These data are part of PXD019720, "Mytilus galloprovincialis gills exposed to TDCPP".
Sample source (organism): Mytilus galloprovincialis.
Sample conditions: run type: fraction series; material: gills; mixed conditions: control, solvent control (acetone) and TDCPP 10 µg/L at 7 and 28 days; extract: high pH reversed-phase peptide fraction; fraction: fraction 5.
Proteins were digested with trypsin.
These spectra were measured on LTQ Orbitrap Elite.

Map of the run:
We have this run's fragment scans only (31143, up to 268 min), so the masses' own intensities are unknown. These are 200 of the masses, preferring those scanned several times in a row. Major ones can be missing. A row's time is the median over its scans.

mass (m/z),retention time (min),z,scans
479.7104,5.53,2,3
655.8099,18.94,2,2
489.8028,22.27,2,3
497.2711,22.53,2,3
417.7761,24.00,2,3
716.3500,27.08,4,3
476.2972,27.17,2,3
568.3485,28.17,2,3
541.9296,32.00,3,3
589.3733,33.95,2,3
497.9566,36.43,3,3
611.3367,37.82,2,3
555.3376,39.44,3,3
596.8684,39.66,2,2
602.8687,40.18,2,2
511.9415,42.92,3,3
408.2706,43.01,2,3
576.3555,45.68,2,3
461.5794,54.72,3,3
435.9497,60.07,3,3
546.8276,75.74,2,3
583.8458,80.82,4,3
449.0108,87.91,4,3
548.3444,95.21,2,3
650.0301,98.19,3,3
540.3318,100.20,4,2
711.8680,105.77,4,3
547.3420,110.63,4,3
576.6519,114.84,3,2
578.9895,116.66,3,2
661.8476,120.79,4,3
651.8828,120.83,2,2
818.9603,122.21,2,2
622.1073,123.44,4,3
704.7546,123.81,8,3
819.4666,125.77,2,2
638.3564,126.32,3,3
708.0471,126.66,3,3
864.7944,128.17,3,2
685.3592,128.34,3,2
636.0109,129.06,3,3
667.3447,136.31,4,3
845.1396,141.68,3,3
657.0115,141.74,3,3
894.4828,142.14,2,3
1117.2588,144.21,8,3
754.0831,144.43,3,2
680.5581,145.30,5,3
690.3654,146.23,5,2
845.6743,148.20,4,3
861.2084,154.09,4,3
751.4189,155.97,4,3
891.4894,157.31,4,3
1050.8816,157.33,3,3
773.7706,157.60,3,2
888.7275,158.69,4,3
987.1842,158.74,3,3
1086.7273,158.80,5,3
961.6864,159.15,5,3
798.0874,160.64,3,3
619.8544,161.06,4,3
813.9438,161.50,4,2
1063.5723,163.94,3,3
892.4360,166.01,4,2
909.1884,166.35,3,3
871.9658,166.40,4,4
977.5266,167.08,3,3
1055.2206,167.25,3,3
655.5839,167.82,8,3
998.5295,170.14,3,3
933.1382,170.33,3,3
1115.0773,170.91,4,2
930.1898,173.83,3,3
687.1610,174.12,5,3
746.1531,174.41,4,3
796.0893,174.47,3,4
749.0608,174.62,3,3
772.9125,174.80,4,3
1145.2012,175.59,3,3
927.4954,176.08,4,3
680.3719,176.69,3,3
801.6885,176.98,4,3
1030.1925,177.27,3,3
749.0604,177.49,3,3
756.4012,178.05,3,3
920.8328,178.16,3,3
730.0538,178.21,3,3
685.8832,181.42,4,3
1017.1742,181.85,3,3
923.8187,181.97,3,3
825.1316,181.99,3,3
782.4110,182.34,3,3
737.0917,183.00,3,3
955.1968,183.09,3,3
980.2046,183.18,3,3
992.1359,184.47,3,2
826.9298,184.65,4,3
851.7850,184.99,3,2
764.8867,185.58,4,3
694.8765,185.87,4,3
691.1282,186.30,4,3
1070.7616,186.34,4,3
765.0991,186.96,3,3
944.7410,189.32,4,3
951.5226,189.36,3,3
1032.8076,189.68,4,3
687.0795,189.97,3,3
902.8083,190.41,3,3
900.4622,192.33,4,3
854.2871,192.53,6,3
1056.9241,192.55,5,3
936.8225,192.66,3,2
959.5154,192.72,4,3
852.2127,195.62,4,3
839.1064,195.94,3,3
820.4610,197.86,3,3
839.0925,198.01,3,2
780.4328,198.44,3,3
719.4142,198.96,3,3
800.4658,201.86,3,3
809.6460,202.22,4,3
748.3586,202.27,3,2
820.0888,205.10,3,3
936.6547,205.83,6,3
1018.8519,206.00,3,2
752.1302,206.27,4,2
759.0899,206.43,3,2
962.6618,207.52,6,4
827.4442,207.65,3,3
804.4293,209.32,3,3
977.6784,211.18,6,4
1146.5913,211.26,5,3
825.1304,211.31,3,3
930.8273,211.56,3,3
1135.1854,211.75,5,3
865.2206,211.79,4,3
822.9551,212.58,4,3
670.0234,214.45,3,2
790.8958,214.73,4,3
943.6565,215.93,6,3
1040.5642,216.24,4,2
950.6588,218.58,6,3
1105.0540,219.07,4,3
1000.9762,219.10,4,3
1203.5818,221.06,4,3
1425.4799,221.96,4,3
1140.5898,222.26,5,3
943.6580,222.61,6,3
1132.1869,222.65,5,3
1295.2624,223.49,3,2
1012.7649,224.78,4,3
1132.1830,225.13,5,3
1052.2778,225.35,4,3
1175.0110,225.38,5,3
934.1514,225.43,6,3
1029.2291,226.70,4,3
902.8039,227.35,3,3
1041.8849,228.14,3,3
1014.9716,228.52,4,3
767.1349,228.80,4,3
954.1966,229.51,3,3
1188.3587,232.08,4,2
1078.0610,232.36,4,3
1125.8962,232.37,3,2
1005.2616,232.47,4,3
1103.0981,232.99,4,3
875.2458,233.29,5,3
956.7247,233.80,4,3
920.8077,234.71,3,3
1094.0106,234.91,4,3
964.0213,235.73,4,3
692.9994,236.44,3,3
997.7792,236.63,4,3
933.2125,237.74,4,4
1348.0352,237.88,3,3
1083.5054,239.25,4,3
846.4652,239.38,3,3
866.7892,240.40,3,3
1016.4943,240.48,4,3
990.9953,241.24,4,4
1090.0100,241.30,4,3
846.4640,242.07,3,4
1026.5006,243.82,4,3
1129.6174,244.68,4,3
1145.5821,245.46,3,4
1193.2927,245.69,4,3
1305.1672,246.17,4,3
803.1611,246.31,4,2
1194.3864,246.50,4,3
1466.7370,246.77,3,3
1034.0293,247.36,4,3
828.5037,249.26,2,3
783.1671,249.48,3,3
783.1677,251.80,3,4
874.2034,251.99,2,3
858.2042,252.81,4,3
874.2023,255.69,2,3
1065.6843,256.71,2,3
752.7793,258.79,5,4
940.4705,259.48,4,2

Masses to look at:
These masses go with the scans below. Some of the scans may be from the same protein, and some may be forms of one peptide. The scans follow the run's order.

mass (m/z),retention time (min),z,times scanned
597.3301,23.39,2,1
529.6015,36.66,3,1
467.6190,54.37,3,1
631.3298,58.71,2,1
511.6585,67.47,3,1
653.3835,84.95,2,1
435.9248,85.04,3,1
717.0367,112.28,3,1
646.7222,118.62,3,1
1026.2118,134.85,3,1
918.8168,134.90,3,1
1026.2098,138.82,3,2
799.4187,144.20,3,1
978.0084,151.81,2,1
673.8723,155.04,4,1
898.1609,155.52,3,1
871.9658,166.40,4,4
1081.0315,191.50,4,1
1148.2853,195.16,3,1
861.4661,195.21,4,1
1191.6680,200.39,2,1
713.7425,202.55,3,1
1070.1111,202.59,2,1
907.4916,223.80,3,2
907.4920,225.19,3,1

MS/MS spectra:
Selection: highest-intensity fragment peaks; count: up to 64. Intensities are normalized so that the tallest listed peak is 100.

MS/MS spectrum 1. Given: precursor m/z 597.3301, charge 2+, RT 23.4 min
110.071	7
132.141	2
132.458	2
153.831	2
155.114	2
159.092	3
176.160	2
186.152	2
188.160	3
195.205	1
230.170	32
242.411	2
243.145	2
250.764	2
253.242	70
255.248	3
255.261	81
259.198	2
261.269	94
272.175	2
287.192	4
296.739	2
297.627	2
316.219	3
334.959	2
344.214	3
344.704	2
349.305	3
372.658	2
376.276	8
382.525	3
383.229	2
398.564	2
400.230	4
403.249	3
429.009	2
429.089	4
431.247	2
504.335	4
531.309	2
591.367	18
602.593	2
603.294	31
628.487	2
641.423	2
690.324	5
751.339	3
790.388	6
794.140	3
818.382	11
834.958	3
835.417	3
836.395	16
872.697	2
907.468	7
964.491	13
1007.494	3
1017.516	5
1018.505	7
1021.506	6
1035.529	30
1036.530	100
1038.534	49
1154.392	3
Best match: [+229.1629]-GGSGDSQK[+229.1629]
Confidence in the match: 90%
Also possible: none
From: Uncharacterized protein (MGAL_10B077567, A0A8B6HIV7)
Peak assignments:
* 230.170 = cleaved tag
* 259.198 = a1
* 287.192 = b1
* 316.219 = a2
* 344.214 = b2
* 376.276 = y1
* 403.249 = a3
* 431.247 = b3
* 504.335 = y2
* 591.367 = y3
* 603.294 = b5
* 690.324 = b6
* 790.388 = a7
* 818.382 = b7
* 907.468 = y7

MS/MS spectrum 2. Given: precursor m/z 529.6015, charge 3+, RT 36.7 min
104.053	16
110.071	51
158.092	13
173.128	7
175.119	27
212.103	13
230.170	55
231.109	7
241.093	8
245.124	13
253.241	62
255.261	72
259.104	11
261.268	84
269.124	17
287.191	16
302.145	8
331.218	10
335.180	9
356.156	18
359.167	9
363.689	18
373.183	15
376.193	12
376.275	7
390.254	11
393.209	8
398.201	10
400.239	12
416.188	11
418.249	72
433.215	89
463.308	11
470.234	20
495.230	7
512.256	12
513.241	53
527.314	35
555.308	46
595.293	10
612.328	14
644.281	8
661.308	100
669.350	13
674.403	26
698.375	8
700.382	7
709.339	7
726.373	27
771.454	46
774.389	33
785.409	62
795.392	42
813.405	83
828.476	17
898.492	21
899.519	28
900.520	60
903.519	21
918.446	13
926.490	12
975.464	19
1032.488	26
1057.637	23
Best match: [+229.1629]-TSHGGGSIMPGGGSR
Confidence in the match: 99%
Also possible: none
From: Uncharacterized protein (MGAL_10B077567, A0A8B6HIV7)
Peak assignments:
* 104.053 = Imm-M
* 110.071 = Imm-H
* 158.092 = y1-NH3
* 175.119 = y1
* 212.103 = int(PGG)
* 230.170 = cleaved tag
* 245.124 = y2-NH3
* 259.104 = int(GGGS)
* 269.124 = int(PGGG)
* 302.145 = y3-NH3
* 331.218 = b1
* 335.180 = b5^2
* 356.156 = int(PGGGS)
* 359.167 = y4-NH3
* 363.689 = b6^2
* 376.193 = y4
* 390.254 = a2
* 398.201 = b7-H2O^2
* 400.239 = b2-H2O
* 416.188 = y5-NH3
* 418.249 = b2
* 433.215 = y5
* 512.256 = y6-H2O
* 513.241 = y6-NH3
* 527.314 = a3
* 555.308 = b3
* 612.328 = b4
* 644.281 = y7-NH3
* 661.308 = y7
* 669.350 = b5
* 698.375 = a6
* 726.373 = b6
* 774.389 = y8
* 785.409 = a7
* 795.392 = b7-H2O
* 813.405 = b7
* 898.492 = a8
* 918.446 = y10
* 926.490 = b8
* 975.464 = y11
* 1032.488 = y12

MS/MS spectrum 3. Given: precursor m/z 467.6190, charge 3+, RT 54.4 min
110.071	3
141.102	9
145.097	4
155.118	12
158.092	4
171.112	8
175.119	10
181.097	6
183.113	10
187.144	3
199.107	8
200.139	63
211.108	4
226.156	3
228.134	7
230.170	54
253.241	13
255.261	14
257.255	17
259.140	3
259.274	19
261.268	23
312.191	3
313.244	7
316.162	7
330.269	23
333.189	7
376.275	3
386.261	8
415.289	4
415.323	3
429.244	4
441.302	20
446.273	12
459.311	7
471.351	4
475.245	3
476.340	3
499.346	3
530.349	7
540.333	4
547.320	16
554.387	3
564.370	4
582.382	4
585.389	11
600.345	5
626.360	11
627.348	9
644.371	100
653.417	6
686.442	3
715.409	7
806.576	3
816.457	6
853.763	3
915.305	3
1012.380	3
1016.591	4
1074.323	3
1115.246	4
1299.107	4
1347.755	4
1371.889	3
Best match: NIK[+229.1629]TAPTIGTR
Confidence in the match: 99%
Also possible: none
From: Uncharacterized protein (MGAL_10B077567, A0A8B6HIV7)
Peak assignments:
* 158.092 = y1-NH3
* 171.112 = int(IG)
* 175.119 = y1
* 181.097 = int(PT-H2O)
* 199.107 = int(PT)
* 200.139 = a2
* 211.108 = b2-NH3
* 228.134 = b2
* 230.170 = cleaved tag
* 259.140 = y2-NH3
* 312.191 = int(PTI)
* 316.162 = y3-NH3
* 333.189 = y3
* 429.244 = y4-NH3
* 441.302 = int(K[+229.1629]T-H2O)
* 446.273 = y4
* 459.311 = int(K[+229.1629]T)
* 471.351 = int(IK[+229.1629])
* 530.349 = int(K[+229.1629]TA)
* 547.320 = y5
* 585.389 = b3
* 626.360 = y6-H2O
* 627.348 = y6-NH3
* 644.371 = y6
* 686.442 = b4
* 715.409 = y7
* 816.457 = y8

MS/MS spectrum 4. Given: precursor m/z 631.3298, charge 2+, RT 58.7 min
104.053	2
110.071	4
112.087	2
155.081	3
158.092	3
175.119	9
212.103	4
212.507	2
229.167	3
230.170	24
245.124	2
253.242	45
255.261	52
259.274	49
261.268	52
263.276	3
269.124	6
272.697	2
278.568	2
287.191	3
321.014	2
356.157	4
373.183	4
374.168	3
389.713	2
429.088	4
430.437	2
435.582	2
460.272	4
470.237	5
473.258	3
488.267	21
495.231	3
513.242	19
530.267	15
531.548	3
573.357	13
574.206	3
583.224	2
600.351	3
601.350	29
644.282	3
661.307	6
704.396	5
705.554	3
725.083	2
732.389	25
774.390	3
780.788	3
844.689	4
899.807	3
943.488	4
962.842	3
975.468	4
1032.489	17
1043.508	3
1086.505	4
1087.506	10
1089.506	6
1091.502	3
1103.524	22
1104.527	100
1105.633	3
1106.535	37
Compared with scan 2, this peptide measures about 325.14 Da lighter. The peaks in common include that scan's y1, y7, y8 and y11. Shifted by that mass: scan 2's b4 to 287.191 (b1 here), b7 to 488.267 (b4 here), b8 to 601.350 (b5 here).
Best match: [+229.1629]-GGGSIMPGGGSR
Confidence in the match: 99%
Also possible: none
From: Uncharacterized protein (MGAL_10B077567, A0A8B6HIV7)
Peak assignments:
* 104.053 = Imm-M
* 112.087 = Imm-R-NH3
* 158.092 = y1-NH3
* 175.119 = y1
* 212.103 = int(PGG)
* 230.170 = cleaved tag
* 245.124 = y2-NH3
* 269.124 = int(PGGG)
* 287.191 = b1
* 356.157 = int(PGGGS)
* 460.272 = a4
* 488.267 = b4
* 513.242 = y6-NH3
* 530.267 = y6
* 573.357 = a5
* 601.350 = b5
* 644.282 = y7-NH3
* 661.307 = y7
* 704.396 = a6
* 732.389 = b6
* 774.390 = y8
* 943.488 = b9
* 975.468 = y11

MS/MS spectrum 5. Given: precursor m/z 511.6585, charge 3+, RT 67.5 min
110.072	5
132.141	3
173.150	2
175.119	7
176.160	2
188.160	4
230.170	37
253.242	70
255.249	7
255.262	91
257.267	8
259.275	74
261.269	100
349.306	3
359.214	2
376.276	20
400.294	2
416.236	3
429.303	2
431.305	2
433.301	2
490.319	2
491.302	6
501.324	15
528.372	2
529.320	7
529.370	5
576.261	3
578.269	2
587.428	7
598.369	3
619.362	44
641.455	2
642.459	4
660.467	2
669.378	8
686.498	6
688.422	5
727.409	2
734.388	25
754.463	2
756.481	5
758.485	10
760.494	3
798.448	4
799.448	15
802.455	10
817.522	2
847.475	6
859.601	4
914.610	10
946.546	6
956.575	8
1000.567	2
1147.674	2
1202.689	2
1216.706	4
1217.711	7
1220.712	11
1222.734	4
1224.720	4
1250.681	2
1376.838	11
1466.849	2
Best match: [+229.1629]-K[+229.1629]VIN[+0.9840]GADK[+229.1629]
Confidence in the match: 99%
Also possible: none
From: Uncharacterized protein (MGAL_10B077567, A0A8B6HIV7)
Peak assignments:
* 230.170 = cleaved tag
* 376.276 = y1
* 400.294 = b3^2
* 491.302 = y2
* 587.428 = b1
* 619.362 = y4
* 686.498 = b2
* 734.388 = y5
* 847.475 = y6
* 914.610 = b4
* 946.546 = y7

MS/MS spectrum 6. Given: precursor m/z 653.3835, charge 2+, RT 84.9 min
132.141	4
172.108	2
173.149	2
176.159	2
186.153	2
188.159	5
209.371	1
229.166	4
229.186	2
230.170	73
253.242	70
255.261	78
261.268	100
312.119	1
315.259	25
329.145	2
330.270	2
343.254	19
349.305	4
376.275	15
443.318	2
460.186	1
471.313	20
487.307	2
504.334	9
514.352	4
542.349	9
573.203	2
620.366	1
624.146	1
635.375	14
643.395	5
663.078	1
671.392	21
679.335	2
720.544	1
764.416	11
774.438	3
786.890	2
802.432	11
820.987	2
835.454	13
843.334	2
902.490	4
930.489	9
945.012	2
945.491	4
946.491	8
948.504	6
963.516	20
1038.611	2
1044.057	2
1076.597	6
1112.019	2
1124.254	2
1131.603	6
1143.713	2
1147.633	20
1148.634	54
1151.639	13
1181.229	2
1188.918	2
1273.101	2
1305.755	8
Best match: [+229.1629]-IQAEMQK[+229.1629]
Confidence in the match: 99%
Also possible: none
From: Uncharacterized protein (MGAL_10B077567, A0A8B6HIV7)
Peak assignments:
* 230.170 = cleaved tag
* 315.259 = a1
* 329.145 = int(QAE)
* 343.254 = b1
* 376.275 = y1
* 443.318 = a2
* 460.186 = int(QAEM)
* 471.313 = b2
* 487.307 = y2-NH3
* 504.334 = y2
* 514.352 = a3
* 542.349 = b3
* 635.375 = y3
* 643.395 = a4
* 671.392 = b4
* 764.416 = y4
* 774.438 = a5
* 802.432 = b5
* 835.454 = y5
* 902.490 = a6
* 930.489 = b6
* 946.491 = y6-NH3
* 963.516 = y6
* 1305.755 = p

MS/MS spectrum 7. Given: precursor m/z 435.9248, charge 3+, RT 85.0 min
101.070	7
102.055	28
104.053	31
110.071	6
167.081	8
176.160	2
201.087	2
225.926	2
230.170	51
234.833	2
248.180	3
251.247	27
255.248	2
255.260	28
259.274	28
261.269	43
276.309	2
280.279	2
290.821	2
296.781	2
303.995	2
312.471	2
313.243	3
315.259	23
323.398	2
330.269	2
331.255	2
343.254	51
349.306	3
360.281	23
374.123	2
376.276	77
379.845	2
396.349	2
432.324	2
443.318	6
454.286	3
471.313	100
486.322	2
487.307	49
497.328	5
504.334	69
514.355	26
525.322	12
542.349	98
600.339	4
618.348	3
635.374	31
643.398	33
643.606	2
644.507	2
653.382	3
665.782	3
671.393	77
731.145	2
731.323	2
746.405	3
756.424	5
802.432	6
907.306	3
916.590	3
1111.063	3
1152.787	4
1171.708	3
Same neutral mass as scan 6, at another charge and at about the same time. Shared peaks include scan 6's b1, b2, b3, b4, b5, y1, y2 and y3.
Best match: [+229.1629]-IQAEMQK[+229.1629]
Confidence in the match: 99%
Also possible: none
From: Uncharacterized protein (MGAL_10B077567, A0A8B6HIV7)
Peak assignments:
* 101.070 = Imm-Q
* 102.055 = Imm-E
* 104.053 = Imm-M
* 201.087 = int(AE)
* 230.170 = cleaved tag
* 315.259 = a1
* 343.254 = b1
* 376.276 = y1
* 443.318 = a2
* 454.286 = b2-NH3
* 471.313 = b2
* 486.322 = y2-H2O
* 487.307 = y2-NH3
* 504.334 = y2
* 514.355 = a3
* 525.322 = b3-NH3
* 542.349 = b3
* 618.348 = y3-NH3
* 635.374 = y3
* 643.398 = a4
* 653.382 = b4-H2O
* 671.393 = b4
* 746.405 = y4-H2O
* 802.432 = b5

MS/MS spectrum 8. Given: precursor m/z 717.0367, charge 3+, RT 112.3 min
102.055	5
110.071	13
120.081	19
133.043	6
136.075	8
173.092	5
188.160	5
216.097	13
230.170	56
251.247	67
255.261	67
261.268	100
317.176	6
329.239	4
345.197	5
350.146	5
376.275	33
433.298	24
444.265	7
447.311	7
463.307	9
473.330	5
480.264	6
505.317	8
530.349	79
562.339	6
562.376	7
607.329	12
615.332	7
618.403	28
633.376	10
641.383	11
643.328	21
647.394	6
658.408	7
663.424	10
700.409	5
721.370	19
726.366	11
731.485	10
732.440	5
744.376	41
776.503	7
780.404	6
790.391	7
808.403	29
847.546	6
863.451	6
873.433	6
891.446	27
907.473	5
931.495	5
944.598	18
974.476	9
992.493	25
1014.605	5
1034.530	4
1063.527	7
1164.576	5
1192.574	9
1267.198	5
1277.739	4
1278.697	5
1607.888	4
Best match: [+229.1629]-YSYTFTAENNAQPGK[+229.1629]
Confidence in the match: 99%
Also possible: none
From: Uncharacterized protein (MGAL_10B077567, A0A8B6HIV7)
Peak assignments:
* 102.055 = Imm-E
* 120.081 = Imm-F
* 136.075 = Imm-Y
* 230.170 = cleaved tag
* 376.275 = y1
* 433.298 = y2
* 480.264 = b2
* 530.349 = y3
* 615.332 = a3
* 641.383 = y4-NH3
* 643.328 = b3
* 658.408 = y4
* 726.366 = b4-H2O
* 744.376 = b4
* 863.451 = a5
* 873.433 = b5-H2O
* 891.446 = b5
* 974.476 = b6-H2O
* 992.493 = b6
* 1063.527 = b7
* 1164.576 = a8
* 1192.574 = b8

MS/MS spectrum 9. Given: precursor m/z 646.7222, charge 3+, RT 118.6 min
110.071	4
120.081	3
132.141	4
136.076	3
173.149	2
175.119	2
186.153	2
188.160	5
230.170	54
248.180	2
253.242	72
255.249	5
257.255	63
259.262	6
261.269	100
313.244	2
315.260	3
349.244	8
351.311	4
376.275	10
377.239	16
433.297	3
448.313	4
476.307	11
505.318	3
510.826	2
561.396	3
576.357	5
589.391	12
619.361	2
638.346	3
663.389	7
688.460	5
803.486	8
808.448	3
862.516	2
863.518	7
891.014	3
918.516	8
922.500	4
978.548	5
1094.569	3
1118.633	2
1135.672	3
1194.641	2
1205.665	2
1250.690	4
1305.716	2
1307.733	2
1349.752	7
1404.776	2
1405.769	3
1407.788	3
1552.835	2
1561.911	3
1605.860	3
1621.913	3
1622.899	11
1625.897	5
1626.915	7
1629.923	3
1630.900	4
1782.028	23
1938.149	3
Best match: [+229.1629]-FVLVDDK[+229.1629]SAEK[+229.1629]
Confidence in the match: 99%
Also possible: none
From: Uncharacterized protein (MGAL_10B077567, A0A8B6HIV7)
Peak assignments:
* 120.081 = Imm-F
* 230.170 = cleaved tag
* 349.244 = a1
* 376.275 = y1
* 377.239 = b1
* 448.313 = a2
* 476.307 = b2
* 505.318 = y2
* 510.826 = y5^2
* 561.396 = a3
* 576.357 = y3
* 589.391 = b3
* 663.389 = y4
* 688.460 = b4
* 803.486 = b5
* 918.516 = b6
* 1135.672 = y6
* 1250.690 = y7
* 1561.911 = y10
* 1938.149 = p

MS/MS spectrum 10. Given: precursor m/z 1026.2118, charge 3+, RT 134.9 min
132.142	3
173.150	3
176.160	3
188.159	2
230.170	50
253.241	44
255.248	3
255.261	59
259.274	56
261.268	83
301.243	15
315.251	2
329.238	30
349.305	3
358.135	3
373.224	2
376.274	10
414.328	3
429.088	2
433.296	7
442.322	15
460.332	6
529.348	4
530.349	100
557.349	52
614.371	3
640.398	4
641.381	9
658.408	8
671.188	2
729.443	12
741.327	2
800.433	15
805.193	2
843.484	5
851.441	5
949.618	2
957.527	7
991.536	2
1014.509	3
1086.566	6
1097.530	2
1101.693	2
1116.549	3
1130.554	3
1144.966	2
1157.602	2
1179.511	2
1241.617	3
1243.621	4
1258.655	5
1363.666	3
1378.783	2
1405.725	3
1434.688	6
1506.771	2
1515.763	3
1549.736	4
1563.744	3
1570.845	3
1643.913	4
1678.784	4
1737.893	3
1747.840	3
Compared with scan 8, this peptide measures about 927.53 Da heavier. Shared peaks include scan 8's y1, y2, y3 and y4. Shifted by that mass: scan 8's b3 to 1570.845 (b10 here).
Best match: [+229.1629]-VIN[+0.9840]GADK[+229.1629]YSYTFTAENNAQPGK[+229.1629]
Confidence in the match: 99%
Also possible: none
From: Uncharacterized protein (MGAL_10B077567, A0A8B6HIV7)
Peak assignments:
* 230.170 = cleaved tag
* 301.243 = a1
* 329.238 = b1
* 358.135 = int(ENN)
* 376.274 = y1
* 414.328 = a2
* 433.296 = y2
* 442.322 = b2
* 529.348 = a3
* 530.349 = y3
* 557.349 = b3
* 614.371 = b4
* 640.398 = y4-H2O
* 641.381 = y4-NH3
* 658.408 = y4
* 729.443 = y5
* 800.433 = b6
* 843.484 = y6
* 957.527 = y7
* 1086.566 = y8
* 1157.602 = y9
* 1241.617 = y10-NH3
* 1258.655 = y10
* 1405.725 = y11
* 1506.771 = y12
* 1570.845 = b10

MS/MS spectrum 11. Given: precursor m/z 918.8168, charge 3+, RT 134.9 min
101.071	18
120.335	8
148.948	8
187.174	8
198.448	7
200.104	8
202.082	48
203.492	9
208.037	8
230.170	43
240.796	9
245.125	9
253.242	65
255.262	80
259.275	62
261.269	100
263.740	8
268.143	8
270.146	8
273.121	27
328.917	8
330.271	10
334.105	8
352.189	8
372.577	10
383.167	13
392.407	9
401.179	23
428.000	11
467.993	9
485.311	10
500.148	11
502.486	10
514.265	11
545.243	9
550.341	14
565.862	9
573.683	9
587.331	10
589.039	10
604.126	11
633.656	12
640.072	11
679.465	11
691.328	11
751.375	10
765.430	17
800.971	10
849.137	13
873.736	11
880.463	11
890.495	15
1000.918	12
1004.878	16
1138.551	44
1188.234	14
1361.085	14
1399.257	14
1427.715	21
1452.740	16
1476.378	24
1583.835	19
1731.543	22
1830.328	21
Best match: SGGAQLLSDMIVSK[+229.1629]GGSGDSQK[+229.1629]SS
Confidence in the match: 90%
Also possible: none
From: Uncharacterized protein (MGAL_10B077567, A0A8B6HIV7)
Peak assignments:
* 101.071 = Imm-Q
* 202.082 = b3
* 230.170 = cleaved tag
* 245.125 = a4
* 273.121 = b4
* 383.167 = b5-H2O
* 401.179 = b5
* 514.265 = b6
* 550.341 = y3
* 765.430 = y5
* 880.463 = y6
* 1138.551 = y10

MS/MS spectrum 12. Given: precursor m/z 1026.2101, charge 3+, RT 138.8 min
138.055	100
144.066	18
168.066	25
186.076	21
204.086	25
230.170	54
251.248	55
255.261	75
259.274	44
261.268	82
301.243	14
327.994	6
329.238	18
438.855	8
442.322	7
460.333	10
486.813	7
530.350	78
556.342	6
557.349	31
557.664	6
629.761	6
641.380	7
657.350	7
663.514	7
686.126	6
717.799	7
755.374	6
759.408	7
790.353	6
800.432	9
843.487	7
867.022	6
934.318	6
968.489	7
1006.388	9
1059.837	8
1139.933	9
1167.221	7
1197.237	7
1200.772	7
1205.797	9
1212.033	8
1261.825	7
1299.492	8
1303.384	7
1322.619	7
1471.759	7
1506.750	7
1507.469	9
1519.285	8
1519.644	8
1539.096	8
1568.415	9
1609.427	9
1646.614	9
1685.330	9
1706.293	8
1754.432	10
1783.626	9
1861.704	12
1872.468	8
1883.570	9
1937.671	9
Same precursor as scan 10, but 4 min later. Recurring here: scan 10's b1, b2, b3, b6, y3 and y6.
Best match: [+229.1629]-VIN[+0.9840]GADK[+229.1629]YSYTFTAENNAQPGK[+229.1629]
Confidence in the match: 50%
Also possible: none
From: Uncharacterized protein (MGAL_10B077567, A0A8B6HIV7), if the peptide is right
Peak assignments:
* 230.170 = cleaved tag
* 301.243 = a1
* 329.238 = b1
* 442.322 = b2
* 530.350 = y3
* 557.349 = b3
* 641.380 = y4-NH3
* 800.432 = b6
* 843.487 = y6

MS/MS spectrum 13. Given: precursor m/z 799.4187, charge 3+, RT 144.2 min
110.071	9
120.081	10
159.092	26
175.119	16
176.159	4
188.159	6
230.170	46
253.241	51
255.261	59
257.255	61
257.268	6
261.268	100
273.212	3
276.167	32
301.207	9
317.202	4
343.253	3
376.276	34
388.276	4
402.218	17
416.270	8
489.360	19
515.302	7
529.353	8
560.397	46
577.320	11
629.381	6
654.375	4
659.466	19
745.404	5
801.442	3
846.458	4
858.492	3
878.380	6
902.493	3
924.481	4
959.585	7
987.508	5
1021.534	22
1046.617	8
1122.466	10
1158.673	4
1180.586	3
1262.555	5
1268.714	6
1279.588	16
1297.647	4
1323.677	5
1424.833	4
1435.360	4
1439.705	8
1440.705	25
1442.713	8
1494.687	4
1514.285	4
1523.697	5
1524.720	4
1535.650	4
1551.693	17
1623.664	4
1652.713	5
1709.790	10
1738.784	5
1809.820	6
Best match: [+229.1629]-GDIRFEGC[+57.0215]DASGGWVAIK[+229.1629]
Confidence in the match: 99%
Also possible: none
From: Uncharacterized protein (MGAL_10B077567, A0A8B6HIV7)
Peak assignments:
* 120.081 = Imm-F
* 159.092 = Imm-W
* 230.170 = cleaved tag
* 376.276 = y1
* 402.218 = b2
* 489.360 = y2
* 515.302 = b3
* 560.397 = y3
* 654.375 = b4-NH3
* 659.466 = y4
* 801.442 = b5-NH3
* 959.585 = y7
* 987.508 = b7-NH3
* 1046.617 = y8
* 1262.555 = b9-NH3
* 1279.588 = b9
* 1494.687 = b12
* 1551.693 = b13

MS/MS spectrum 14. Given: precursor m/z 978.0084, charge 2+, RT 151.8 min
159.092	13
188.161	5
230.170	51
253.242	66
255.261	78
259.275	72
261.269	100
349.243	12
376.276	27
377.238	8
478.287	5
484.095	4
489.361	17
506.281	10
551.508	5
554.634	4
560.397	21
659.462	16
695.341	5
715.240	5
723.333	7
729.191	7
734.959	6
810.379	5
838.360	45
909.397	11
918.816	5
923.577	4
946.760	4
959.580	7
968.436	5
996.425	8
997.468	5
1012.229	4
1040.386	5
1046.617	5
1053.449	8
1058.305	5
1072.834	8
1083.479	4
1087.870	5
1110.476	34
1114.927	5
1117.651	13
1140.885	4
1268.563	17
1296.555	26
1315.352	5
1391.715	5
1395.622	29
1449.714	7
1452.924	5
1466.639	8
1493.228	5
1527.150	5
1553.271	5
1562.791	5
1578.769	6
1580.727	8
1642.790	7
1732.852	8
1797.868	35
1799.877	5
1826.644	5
Compared with scan 13, this peptide measures about 441.23 Da lighter. The peaks in common include that scan's y1, y2, y3, y4, y7 and y8. Shifted by that mass: that scan's b9 to 838.360 (b5 here), b12 to 1053.449 (b8 here), b13 to 1110.476 (b9 here).
Best match: [+229.1629]-FEGC[+57.0215]DASGGWVAIK[+229.1629]
Confidence in the match: 99%
Also possible: none
From: Uncharacterized protein (MGAL_10B077567, A0A8B6HIV7)
Peak assignments:
* 159.092 = Imm-W
* 230.170 = cleaved tag
* 349.243 = a1
* 376.276 = y1
* 377.238 = b1
* 478.287 = a2
* 489.361 = y2
* 506.281 = b2
* 560.397 = y3
* 659.462 = y4
* 695.341 = a4
* 723.333 = b4
* 838.360 = b5
* 909.397 = b6
* 959.580 = y7
* 968.436 = a7
* 996.425 = b7
* 1046.617 = y8
* 1053.449 = b8
* 1110.476 = b9
* 1117.651 = y9
* 1268.563 = a10
* 1296.555 = b10
* 1395.622 = b11
* 1449.714 = y12
* 1466.639 = b12
* 1578.769 = y13

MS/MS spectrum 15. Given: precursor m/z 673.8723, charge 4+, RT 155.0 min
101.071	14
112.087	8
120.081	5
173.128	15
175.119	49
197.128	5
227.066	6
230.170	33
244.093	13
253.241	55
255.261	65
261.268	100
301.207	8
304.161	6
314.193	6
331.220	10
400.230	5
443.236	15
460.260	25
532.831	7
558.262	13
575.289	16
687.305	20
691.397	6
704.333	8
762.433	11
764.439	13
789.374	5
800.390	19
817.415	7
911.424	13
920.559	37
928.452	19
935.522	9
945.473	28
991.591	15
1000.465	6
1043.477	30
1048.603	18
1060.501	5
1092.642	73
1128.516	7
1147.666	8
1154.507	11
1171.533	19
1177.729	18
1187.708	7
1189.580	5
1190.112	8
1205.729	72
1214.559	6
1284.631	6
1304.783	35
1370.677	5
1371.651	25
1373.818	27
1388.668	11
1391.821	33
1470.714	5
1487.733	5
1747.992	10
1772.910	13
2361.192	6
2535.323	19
Best match: [+229.1629]-AK[+229.1629]FDATLVSLQDQLEDERR
Confidence in the match: 99%
Also possible: none
From: Uncharacterized protein (MGAL_10B077567, A0A8B6HIV7)
Peak assignments:
* 101.071 = Imm-Q
* 112.087 = Imm-R-NH3
* 120.081 = Imm-F
* 175.119 = y1
* 230.170 = cleaved tag
* 244.093 = int(QD)
* 301.207 = b1
* 314.193 = y2-NH3
* 331.220 = y2
* 443.236 = y3-NH3
* 460.260 = y3
* 558.262 = y4-NH3
* 575.289 = y4
* 687.305 = y5-NH3
* 691.397 = int(K[+229.1629]FDA)
* 704.333 = y5
* 800.390 = y6-NH3
* 817.415 = y6
* 920.559 = b4
* 928.452 = y7-NH3
* 945.473 = y7
* 991.591 = b5
* 1043.477 = y8-NH3
* 1060.501 = y8
* 1092.642 = b6
* 1171.533 = y9-NH3
* 1177.729 = a7
* 1187.708 = b7-H2O
* 1205.729 = b7
* 1284.631 = y10-NH3
* 1304.783 = b8
* 1370.677 = y11-H2O
* 1371.651 = y11-NH3
* 1373.818 = b9-H2O
* 1388.668 = y11
* 1391.821 = b9
* 1470.714 = y12-NH3
* 1487.733 = y12
* 1747.992 = b12
* 1772.910 = y15

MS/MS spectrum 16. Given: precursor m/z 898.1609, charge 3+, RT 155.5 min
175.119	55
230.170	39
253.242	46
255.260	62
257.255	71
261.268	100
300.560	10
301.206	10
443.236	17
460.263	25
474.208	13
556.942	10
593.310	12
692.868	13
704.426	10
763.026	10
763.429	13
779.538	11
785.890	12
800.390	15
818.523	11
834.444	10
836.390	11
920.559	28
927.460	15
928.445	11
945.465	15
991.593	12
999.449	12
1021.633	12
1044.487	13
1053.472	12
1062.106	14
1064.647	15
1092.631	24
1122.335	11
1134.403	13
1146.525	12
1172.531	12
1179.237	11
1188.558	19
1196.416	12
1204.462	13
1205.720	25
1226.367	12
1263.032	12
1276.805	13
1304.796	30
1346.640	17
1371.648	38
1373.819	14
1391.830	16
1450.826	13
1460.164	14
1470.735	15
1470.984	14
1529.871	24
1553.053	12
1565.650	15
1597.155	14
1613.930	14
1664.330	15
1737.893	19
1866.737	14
Same neutral mass as scan 15, at another charge and at about the same time. Shared peaks include scan 15's b5, b6, b7, b8, b9, y1, y3 and y7.
Best match: [+229.1629]-AK[+229.1629]FDATLVSLQDQLEDERR
Confidence in the match: 99%
Also possible: none
From: Uncharacterized protein (MGAL_10B077567, A0A8B6HIV7)
Peak assignments:
* 175.119 = y1
* 230.170 = cleaved tag
* 301.206 = b1
* 443.236 = y3-NH3
* 460.263 = y3
* 800.390 = y6-NH3
* 920.559 = b4
* 927.460 = y7-H2O
* 928.445 = y7-NH3
* 945.465 = y7
* 991.593 = b5
* 1064.647 = a6
* 1092.631 = b6
* 1188.558 = y9
* 1205.720 = b7
* 1276.805 = a8
* 1304.796 = b8
* 1371.648 = y11-NH3
* 1373.819 = b9-H2O
* 1391.830 = b9
* 1470.735 = y12-NH3

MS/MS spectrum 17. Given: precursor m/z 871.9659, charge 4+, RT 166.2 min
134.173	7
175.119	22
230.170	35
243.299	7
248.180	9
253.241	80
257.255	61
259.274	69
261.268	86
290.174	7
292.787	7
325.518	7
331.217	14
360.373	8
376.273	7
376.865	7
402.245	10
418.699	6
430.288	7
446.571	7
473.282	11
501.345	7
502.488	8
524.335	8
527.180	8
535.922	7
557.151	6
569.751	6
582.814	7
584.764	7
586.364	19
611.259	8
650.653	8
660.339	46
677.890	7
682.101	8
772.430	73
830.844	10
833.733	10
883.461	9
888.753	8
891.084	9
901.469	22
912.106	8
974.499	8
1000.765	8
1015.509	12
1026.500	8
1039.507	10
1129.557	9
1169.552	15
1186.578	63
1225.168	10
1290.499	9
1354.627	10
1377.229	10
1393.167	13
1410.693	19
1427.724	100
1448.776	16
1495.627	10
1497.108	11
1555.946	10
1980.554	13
Best match: [+229.1629]-TVDDLSNK[+229.1629]IDRLNDQLGNNEGELANLR
Confidence in the match: 99%
Also possible: none
From: Uncharacterized protein (MGAL_10B077567, A0A8B6HIV7)
Peak assignments:
* 175.119 = y1
* 230.170 = cleaved tag
* 331.217 = b1
* 402.245 = y3
* 430.288 = b2
* 473.282 = y4
* 586.364 = y5
* 660.339 = b4
* 772.430 = y7
* 883.461 = y8-H2O
* 901.469 = y8
* 974.499 = b7
* 1015.509 = y9
* 1129.557 = y10
* 1169.552 = y11-NH3
* 1186.578 = y11
* 1410.693 = y13-NH3
* 1427.724 = y13

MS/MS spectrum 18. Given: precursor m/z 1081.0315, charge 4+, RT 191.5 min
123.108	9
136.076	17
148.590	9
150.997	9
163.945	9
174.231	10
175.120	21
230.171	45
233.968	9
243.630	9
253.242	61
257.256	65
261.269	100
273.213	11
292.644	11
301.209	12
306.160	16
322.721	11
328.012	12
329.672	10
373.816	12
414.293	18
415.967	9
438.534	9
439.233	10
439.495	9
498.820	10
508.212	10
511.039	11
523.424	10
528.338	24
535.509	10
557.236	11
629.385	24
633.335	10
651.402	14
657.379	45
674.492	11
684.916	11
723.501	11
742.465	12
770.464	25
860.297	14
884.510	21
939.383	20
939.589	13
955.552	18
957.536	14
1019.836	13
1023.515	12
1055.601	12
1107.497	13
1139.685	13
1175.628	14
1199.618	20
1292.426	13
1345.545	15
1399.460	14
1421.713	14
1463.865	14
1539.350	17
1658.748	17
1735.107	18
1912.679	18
Best match: [+229.1629]-AINELNAQYATEVDRIQAEMQK[+229.1629]NYEMQMNEMR as its M+1 isotope
Confidence in the match: 90%
Also possible: none
From: Uncharacterized protein (MGAL_10B077567, A0A8B6HIV7)
Peak assignments:
* 136.076 = Imm-Y
* 175.120 = y1
* 230.171 = cleaved tag
* 273.213 = a1
* 301.209 = b1
* 306.160 = y2
* 414.293 = b2
* 528.338 = b3
* 629.385 = a4
* 657.379 = b4
* 742.465 = a5
* 770.464 = b5
* 884.510 = b6
* 939.383 = y7
* 955.552 = b7
* 1345.545 = y10

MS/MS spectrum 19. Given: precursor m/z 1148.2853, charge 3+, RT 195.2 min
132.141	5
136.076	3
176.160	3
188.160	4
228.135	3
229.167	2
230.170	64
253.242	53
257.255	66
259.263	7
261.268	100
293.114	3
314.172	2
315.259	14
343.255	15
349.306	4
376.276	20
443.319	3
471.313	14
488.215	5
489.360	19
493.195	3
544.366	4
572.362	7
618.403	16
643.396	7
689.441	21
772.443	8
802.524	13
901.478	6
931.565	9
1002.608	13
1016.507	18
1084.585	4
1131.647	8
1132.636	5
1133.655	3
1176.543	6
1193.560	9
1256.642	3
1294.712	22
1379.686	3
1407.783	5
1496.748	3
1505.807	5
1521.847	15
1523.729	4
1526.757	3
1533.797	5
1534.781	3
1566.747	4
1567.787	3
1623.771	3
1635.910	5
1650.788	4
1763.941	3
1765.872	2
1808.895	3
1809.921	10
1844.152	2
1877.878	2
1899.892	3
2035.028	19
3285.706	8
Best match: [+229.1629]-LQTAEEDC[+57.0215]K[+229.1629]FQINIYEAEIAELK[+229.1629]
Confidence in the match: 99%
Also possible: none
From: Uncharacterized protein (MGAL_10B077567, A0A8B6HIV7)
Peak assignments:
* 136.076 = Imm-Y
* 230.170 = cleaved tag
* 314.172 = int(AEI)
* 315.259 = a1
* 343.255 = b1
* 376.276 = y1
* 443.319 = a2
* 471.313 = b2
* 489.360 = y2
* 493.195 = int(YEAE)
* 544.366 = a3
* 572.362 = b3
* 618.403 = y3
* 643.396 = b4
* 689.441 = y4
* 772.443 = b5
* 802.524 = y5
* 901.478 = b6
* 931.565 = y6
* 1002.608 = y7
* 1016.507 = b7
* 1131.647 = y8
* 1176.543 = b8
* 1256.642 = b17^2
* 1294.712 = y9
* 1407.783 = y10
* 1505.807 = a9
* 1521.847 = y11
* 1533.797 = b9

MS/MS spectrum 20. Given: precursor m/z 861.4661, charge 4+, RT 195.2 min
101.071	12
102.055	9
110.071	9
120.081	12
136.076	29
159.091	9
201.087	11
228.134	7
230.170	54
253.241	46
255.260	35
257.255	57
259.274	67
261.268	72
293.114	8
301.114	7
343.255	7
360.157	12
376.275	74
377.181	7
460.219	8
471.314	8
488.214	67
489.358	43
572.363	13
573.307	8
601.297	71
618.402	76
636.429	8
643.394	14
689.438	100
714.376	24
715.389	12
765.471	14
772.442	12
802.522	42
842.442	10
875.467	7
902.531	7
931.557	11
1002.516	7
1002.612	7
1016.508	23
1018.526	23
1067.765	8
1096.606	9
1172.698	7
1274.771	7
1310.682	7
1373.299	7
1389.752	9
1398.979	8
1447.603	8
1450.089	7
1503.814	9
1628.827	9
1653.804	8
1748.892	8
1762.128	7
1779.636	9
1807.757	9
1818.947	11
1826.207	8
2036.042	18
Same neutral mass as scan 19, in a different charge state and at about the same time. Recurring here: scan 19's b7, y1, y2, y3, y4, y5, y6 and y7.
Best match: [+229.1629]-LQTAEEDC[+57.0215]K[+229.1629]FQINIYEAEIAELK[+229.1629]
Confidence in the match: 99%
Also possible: none
From: Uncharacterized protein (MGAL_10B077567, A0A8B6HIV7)
Peak assignments:
* 101.071 = Imm-Q
* 102.055 = Imm-E
* 120.081 = Imm-F
* 136.076 = Imm-Y
* 230.170 = cleaved tag
* 343.255 = b1
* 376.275 = y1
* 471.314 = b2
* 489.358 = y2
* 572.363 = b3
* 618.402 = y3
* 643.394 = b4
* 689.438 = y4
* 772.442 = b5
* 802.522 = y5
* 931.557 = y6
* 1002.612 = y7
* 1016.508 = b7
* 1018.526 = b13^2
* 1503.814 = y11-H2O
* 2036.042 = b13

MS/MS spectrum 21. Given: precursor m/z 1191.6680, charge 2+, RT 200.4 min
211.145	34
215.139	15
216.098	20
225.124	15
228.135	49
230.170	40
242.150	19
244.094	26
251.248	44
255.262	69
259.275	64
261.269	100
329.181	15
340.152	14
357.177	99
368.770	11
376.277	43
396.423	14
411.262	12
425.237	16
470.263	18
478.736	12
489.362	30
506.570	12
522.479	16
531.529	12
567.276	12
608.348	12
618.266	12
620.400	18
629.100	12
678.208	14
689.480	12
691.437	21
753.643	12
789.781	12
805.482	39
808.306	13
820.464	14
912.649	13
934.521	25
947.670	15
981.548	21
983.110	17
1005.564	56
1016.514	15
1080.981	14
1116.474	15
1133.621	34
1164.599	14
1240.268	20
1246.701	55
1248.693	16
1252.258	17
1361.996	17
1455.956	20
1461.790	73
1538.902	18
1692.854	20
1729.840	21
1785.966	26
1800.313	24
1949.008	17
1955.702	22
Best match: LNELQPLISQLQAENAMLK[+229.1629]
Confidence in the match: 99%
Also possible: none
From: Uncharacterized protein (MGAL_10B077567, A0A8B6HIV7)
Peak assignments:
* 228.135 = b2
* 230.170 = cleaved tag
* 329.181 = a3
* 340.152 = b3-NH3
* 357.177 = b3
* 376.277 = y1
* 411.262 = int(PLIS)
* 470.263 = b4
* 489.362 = y2
* 620.400 = y3
* 691.437 = y4
* 805.482 = y5
* 934.521 = y6
* 1005.564 = y7
* 1133.621 = y8
* 1246.701 = y9
* 1461.790 = y11

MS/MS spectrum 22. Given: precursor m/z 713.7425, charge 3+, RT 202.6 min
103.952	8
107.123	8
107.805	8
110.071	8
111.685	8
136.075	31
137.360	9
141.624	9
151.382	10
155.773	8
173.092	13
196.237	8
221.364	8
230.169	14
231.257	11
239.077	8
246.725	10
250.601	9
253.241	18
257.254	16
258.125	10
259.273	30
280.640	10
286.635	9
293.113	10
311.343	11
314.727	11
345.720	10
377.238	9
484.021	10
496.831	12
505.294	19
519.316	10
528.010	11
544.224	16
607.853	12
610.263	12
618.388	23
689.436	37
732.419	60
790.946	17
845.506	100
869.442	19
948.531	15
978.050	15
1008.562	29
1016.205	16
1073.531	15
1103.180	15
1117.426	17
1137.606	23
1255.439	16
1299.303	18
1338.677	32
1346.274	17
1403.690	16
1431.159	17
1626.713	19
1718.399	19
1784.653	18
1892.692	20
Best match: [+229.1629]-FQINIYEAEIAELK[+229.1629]
Confidence in the match: 99%
Also possible: none
From: Uncharacterized protein (MGAL_10B077567, A0A8B6HIV7)
Peak assignments:
* 136.075 = Imm-Y
* 230.169 = cleaved tag
* 377.238 = b1
* 505.294 = b2
* 689.436 = y4
* 732.419 = b4
* 845.506 = b5
* 1008.562 = b6
* 1137.606 = b7

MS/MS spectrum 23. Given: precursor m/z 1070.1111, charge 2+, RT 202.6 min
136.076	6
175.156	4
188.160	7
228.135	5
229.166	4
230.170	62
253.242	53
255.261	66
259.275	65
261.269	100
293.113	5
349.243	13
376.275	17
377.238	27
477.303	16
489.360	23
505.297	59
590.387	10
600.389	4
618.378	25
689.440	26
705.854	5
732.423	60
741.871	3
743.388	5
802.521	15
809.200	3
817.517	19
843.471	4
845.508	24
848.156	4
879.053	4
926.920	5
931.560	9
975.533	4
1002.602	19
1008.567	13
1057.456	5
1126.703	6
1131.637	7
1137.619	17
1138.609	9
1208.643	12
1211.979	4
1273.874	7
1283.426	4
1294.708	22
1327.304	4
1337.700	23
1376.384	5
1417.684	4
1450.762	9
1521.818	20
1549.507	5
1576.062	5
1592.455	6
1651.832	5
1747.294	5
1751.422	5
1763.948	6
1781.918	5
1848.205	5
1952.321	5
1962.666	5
The same neutral mass as scan 22, in a different charge state and at about the same time. Recurring here: that scan's b1, b2, b4, b5, b6, b7 and y4.
Best match: [+229.1629]-FQINIYEAEIAELK[+229.1629]
Confidence in the match: 99%
Also possible: none
From: Uncharacterized protein (MGAL_10B077567, A0A8B6HIV7)
Peak assignments:
* 136.076 = Imm-Y
* 228.135 = int(IN)
* 230.170 = cleaved tag
* 293.113 = int(YE)
* 349.243 = a1
* 376.275 = y1
* 377.238 = b1
* 477.303 = a2
* 489.360 = y2
* 505.297 = b2
* 590.387 = a3
* 600.389 = y3-H2O
* 618.378 = b3
* 689.440 = y4
* 732.423 = b4
* 802.521 = y5
* 817.517 = a5
* 845.508 = b5
* 931.560 = y6
* 1002.602 = y7
* 1008.567 = b6
* 1131.637 = y8
* 1137.619 = b7
* 1208.643 = b8
* 1294.708 = y9
* 1337.700 = b9
* 1450.762 = b10
* 1521.818 = b11
* 1763.948 = b13

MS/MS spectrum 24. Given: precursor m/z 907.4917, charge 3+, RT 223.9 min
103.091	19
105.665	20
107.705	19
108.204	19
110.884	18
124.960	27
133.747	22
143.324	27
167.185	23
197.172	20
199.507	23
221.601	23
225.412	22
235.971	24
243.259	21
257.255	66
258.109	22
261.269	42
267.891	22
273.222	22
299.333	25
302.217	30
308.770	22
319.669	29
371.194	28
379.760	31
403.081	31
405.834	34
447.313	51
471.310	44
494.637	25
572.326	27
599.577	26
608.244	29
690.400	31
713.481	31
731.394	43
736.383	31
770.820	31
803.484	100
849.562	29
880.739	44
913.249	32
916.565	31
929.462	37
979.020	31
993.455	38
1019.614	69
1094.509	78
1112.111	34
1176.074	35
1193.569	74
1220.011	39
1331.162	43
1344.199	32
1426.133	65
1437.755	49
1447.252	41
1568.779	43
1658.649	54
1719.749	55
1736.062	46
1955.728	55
Best match: [+229.1629]-LQMEM[+15.9949]DTVLQELQILQDAK[+229.1629]
Confidence in the match: 98%
Also possible: none
From: Uncharacterized protein (MGAL_10B077567, A0A8B6HIV7)
Peak assignments:
* 371.194 = int(LQE)
* 447.313 = y2
* 471.310 = b2
* 690.400 = y4
* 731.394 = b4
* 803.484 = y5
* 916.565 = y6
* 929.462 = b6-CH4SO
* 993.455 = b6
* 1094.509 = b7
* 1193.569 = b8

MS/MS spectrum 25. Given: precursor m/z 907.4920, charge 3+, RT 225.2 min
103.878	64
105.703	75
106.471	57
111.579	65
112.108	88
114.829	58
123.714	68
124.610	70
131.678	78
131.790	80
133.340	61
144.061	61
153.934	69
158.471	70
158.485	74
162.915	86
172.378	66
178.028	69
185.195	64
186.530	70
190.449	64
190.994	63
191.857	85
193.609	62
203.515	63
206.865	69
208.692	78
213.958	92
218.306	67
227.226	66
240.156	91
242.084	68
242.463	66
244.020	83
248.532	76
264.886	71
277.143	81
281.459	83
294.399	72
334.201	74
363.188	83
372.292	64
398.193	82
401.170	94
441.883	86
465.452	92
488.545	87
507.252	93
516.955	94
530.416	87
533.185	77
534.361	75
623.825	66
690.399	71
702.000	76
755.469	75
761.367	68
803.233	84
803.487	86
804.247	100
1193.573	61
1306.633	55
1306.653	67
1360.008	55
Best match: [+229.1629]-LQMEM[+15.9949]DTVLQELQILQDAK[+229.1629]
Confidence in the match: 30%
Also possible: [+229.1629]-LQM[+15.9949]EMDTVLQELQILQDAK[+229.1629] - 25%
The doubt is over which residue is modified.
From: Uncharacterized protein (MGAL_10B077567, A0A8B6HIV7), if the peptide is right
Peak assignments under the best match:
* 690.399 = y4
* 803.487 = y5
* 1193.573 = b8
* 1306.653 = b9

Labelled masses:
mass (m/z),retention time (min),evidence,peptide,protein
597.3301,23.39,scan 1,[+229.1629]-GGSGDSQK[+229.1629],Uncharacterized protein (A0A8B6HIV7)
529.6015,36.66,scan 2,[+229.1629]-TSHGGGSIMPGGGSR,Uncharacterized protein (A0A8B6HIV7)
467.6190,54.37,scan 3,NIK[+229.1629]TAPTIGTR,Uncharacterized protein (A0A8B6HIV7)
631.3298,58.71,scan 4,[+229.1629]-GGGSIMPGGGSR,Uncharacterized protein (A0A8B6HIV7)
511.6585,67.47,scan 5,[+229.1629]-K[+229.1629]VIN[+0.9840]GADK[+229.1629],Uncharacterized protein (A0A8B6HIV7)
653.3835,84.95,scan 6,[+229.1629]-IQAEMQK[+229.1629],Uncharacterized protein (A0A8B6HIV7)
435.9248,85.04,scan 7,[+229.1629]-IQAEMQK[+229.1629],Uncharacterized protein (A0A8B6HIV7)
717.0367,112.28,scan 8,[+229.1629]-YSYTFTAENNAQPGK[+229.1629],Uncharacterized protein (A0A8B6HIV7)
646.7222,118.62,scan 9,[+229.1629]-FVLVDDK[+229.1629]SAEK[+229.1629],Uncharacterized protein (A0A8B6HIV7)
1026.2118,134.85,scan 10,[+229.1629]-VIN[+0.9840]GADK[+229.1629]YSYTFTAENNAQPGK[+229.1629],Uncharacterized protein (A0A8B6HIV7)
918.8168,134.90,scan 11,SGGAQLLSDMIVSK[+229.1629]GGSGDSQK[+229.1629]SS,Uncharacterized protein (A0A8B6HIV7)
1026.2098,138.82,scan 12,[+229.1629]-VIN[+0.9840]GADK[+229.1629]YSYTFTAENNAQPGK[+229.1629] (uncertain),"Uncharacterized protein (A0A8B6HIV7), if the peptide is right"
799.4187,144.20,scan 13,[+229.1629]-GDIRFEGC[+57.0215]DASGGWVAIK[+229.1629],Uncharacterized protein (A0A8B6HIV7)
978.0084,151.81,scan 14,[+229.1629]-FEGC[+57.0215]DASGGWVAIK[+229.1629],Uncharacterized protein (A0A8B6HIV7)
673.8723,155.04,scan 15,[+229.1629]-AK[+229.1629]FDATLVSLQDQLEDERR,Uncharacterized protein (A0A8B6HIV7)
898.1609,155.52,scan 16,[+229.1629]-AK[+229.1629]FDATLVSLQDQLEDERR,Uncharacterized protein (A0A8B6HIV7)
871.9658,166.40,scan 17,[+229.1629]-TVDDLSNK[+229.1629]IDRLNDQLGNNEGELANLR,Uncharacterized protein (A0A8B6HIV7)
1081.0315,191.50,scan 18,[+229.1629]-AINELNAQYATEVDRIQAEMQK[+229.1629]NYEMQMNEMR as its M+1 isotope,Uncharacterized protein (A0A8B6HIV7)
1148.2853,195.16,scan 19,[+229.1629]-LQTAEEDC[+57.0215]K[+229.1629]FQINIYEAEIAELK[+229.1629],Uncharacterized protein (A0A8B6HIV7)
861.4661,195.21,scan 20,[+229.1629]-LQTAEEDC[+57.0215]K[+229.1629]FQINIYEAEIAELK[+229.1629],Uncharacterized protein (A0A8B6HIV7)
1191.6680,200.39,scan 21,LNELQPLISQLQAENAMLK[+229.1629],Uncharacterized protein (A0A8B6HIV7)
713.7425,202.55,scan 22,[+229.1629]-FQINIYEAEIAELK[+229.1629],Uncharacterized protein (A0A8B6HIV7)
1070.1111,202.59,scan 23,[+229.1629]-FQINIYEAEIAELK[+229.1629],Uncharacterized protein (A0A8B6HIV7)
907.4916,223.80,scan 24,[+229.1629]-LQMEM[+15.9949]DTVLQELQILQDAK[+229.1629],Uncharacterized protein (A0A8B6HIV7)
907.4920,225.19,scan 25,[+229.1629]-LQMEM[+15.9949]DTVLQELQILQDAK[+229.1629] (only a guess),"Uncharacterized protein (A0A8B6HIV7), if the peptide is right"

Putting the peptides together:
- Scans 1, 2, 3, 4, 5, 6, 7, 8, 9, 10, 11, 13, 14, 15, 16, 17, 18, 19, 20, 21, 22, 23 and 24: 19 peptides of Uncharacterized protein (MGAL_10B077567, A0A8B6HIV7). These scans cover residues 11-21, 28-42, 150-168, 176-202, 247-269, 291-322, 346-364, 395-413, 446-469, 485-502, 518-540 and 571-581 of its 590 residues. Scans 12 and 25 may belong here too.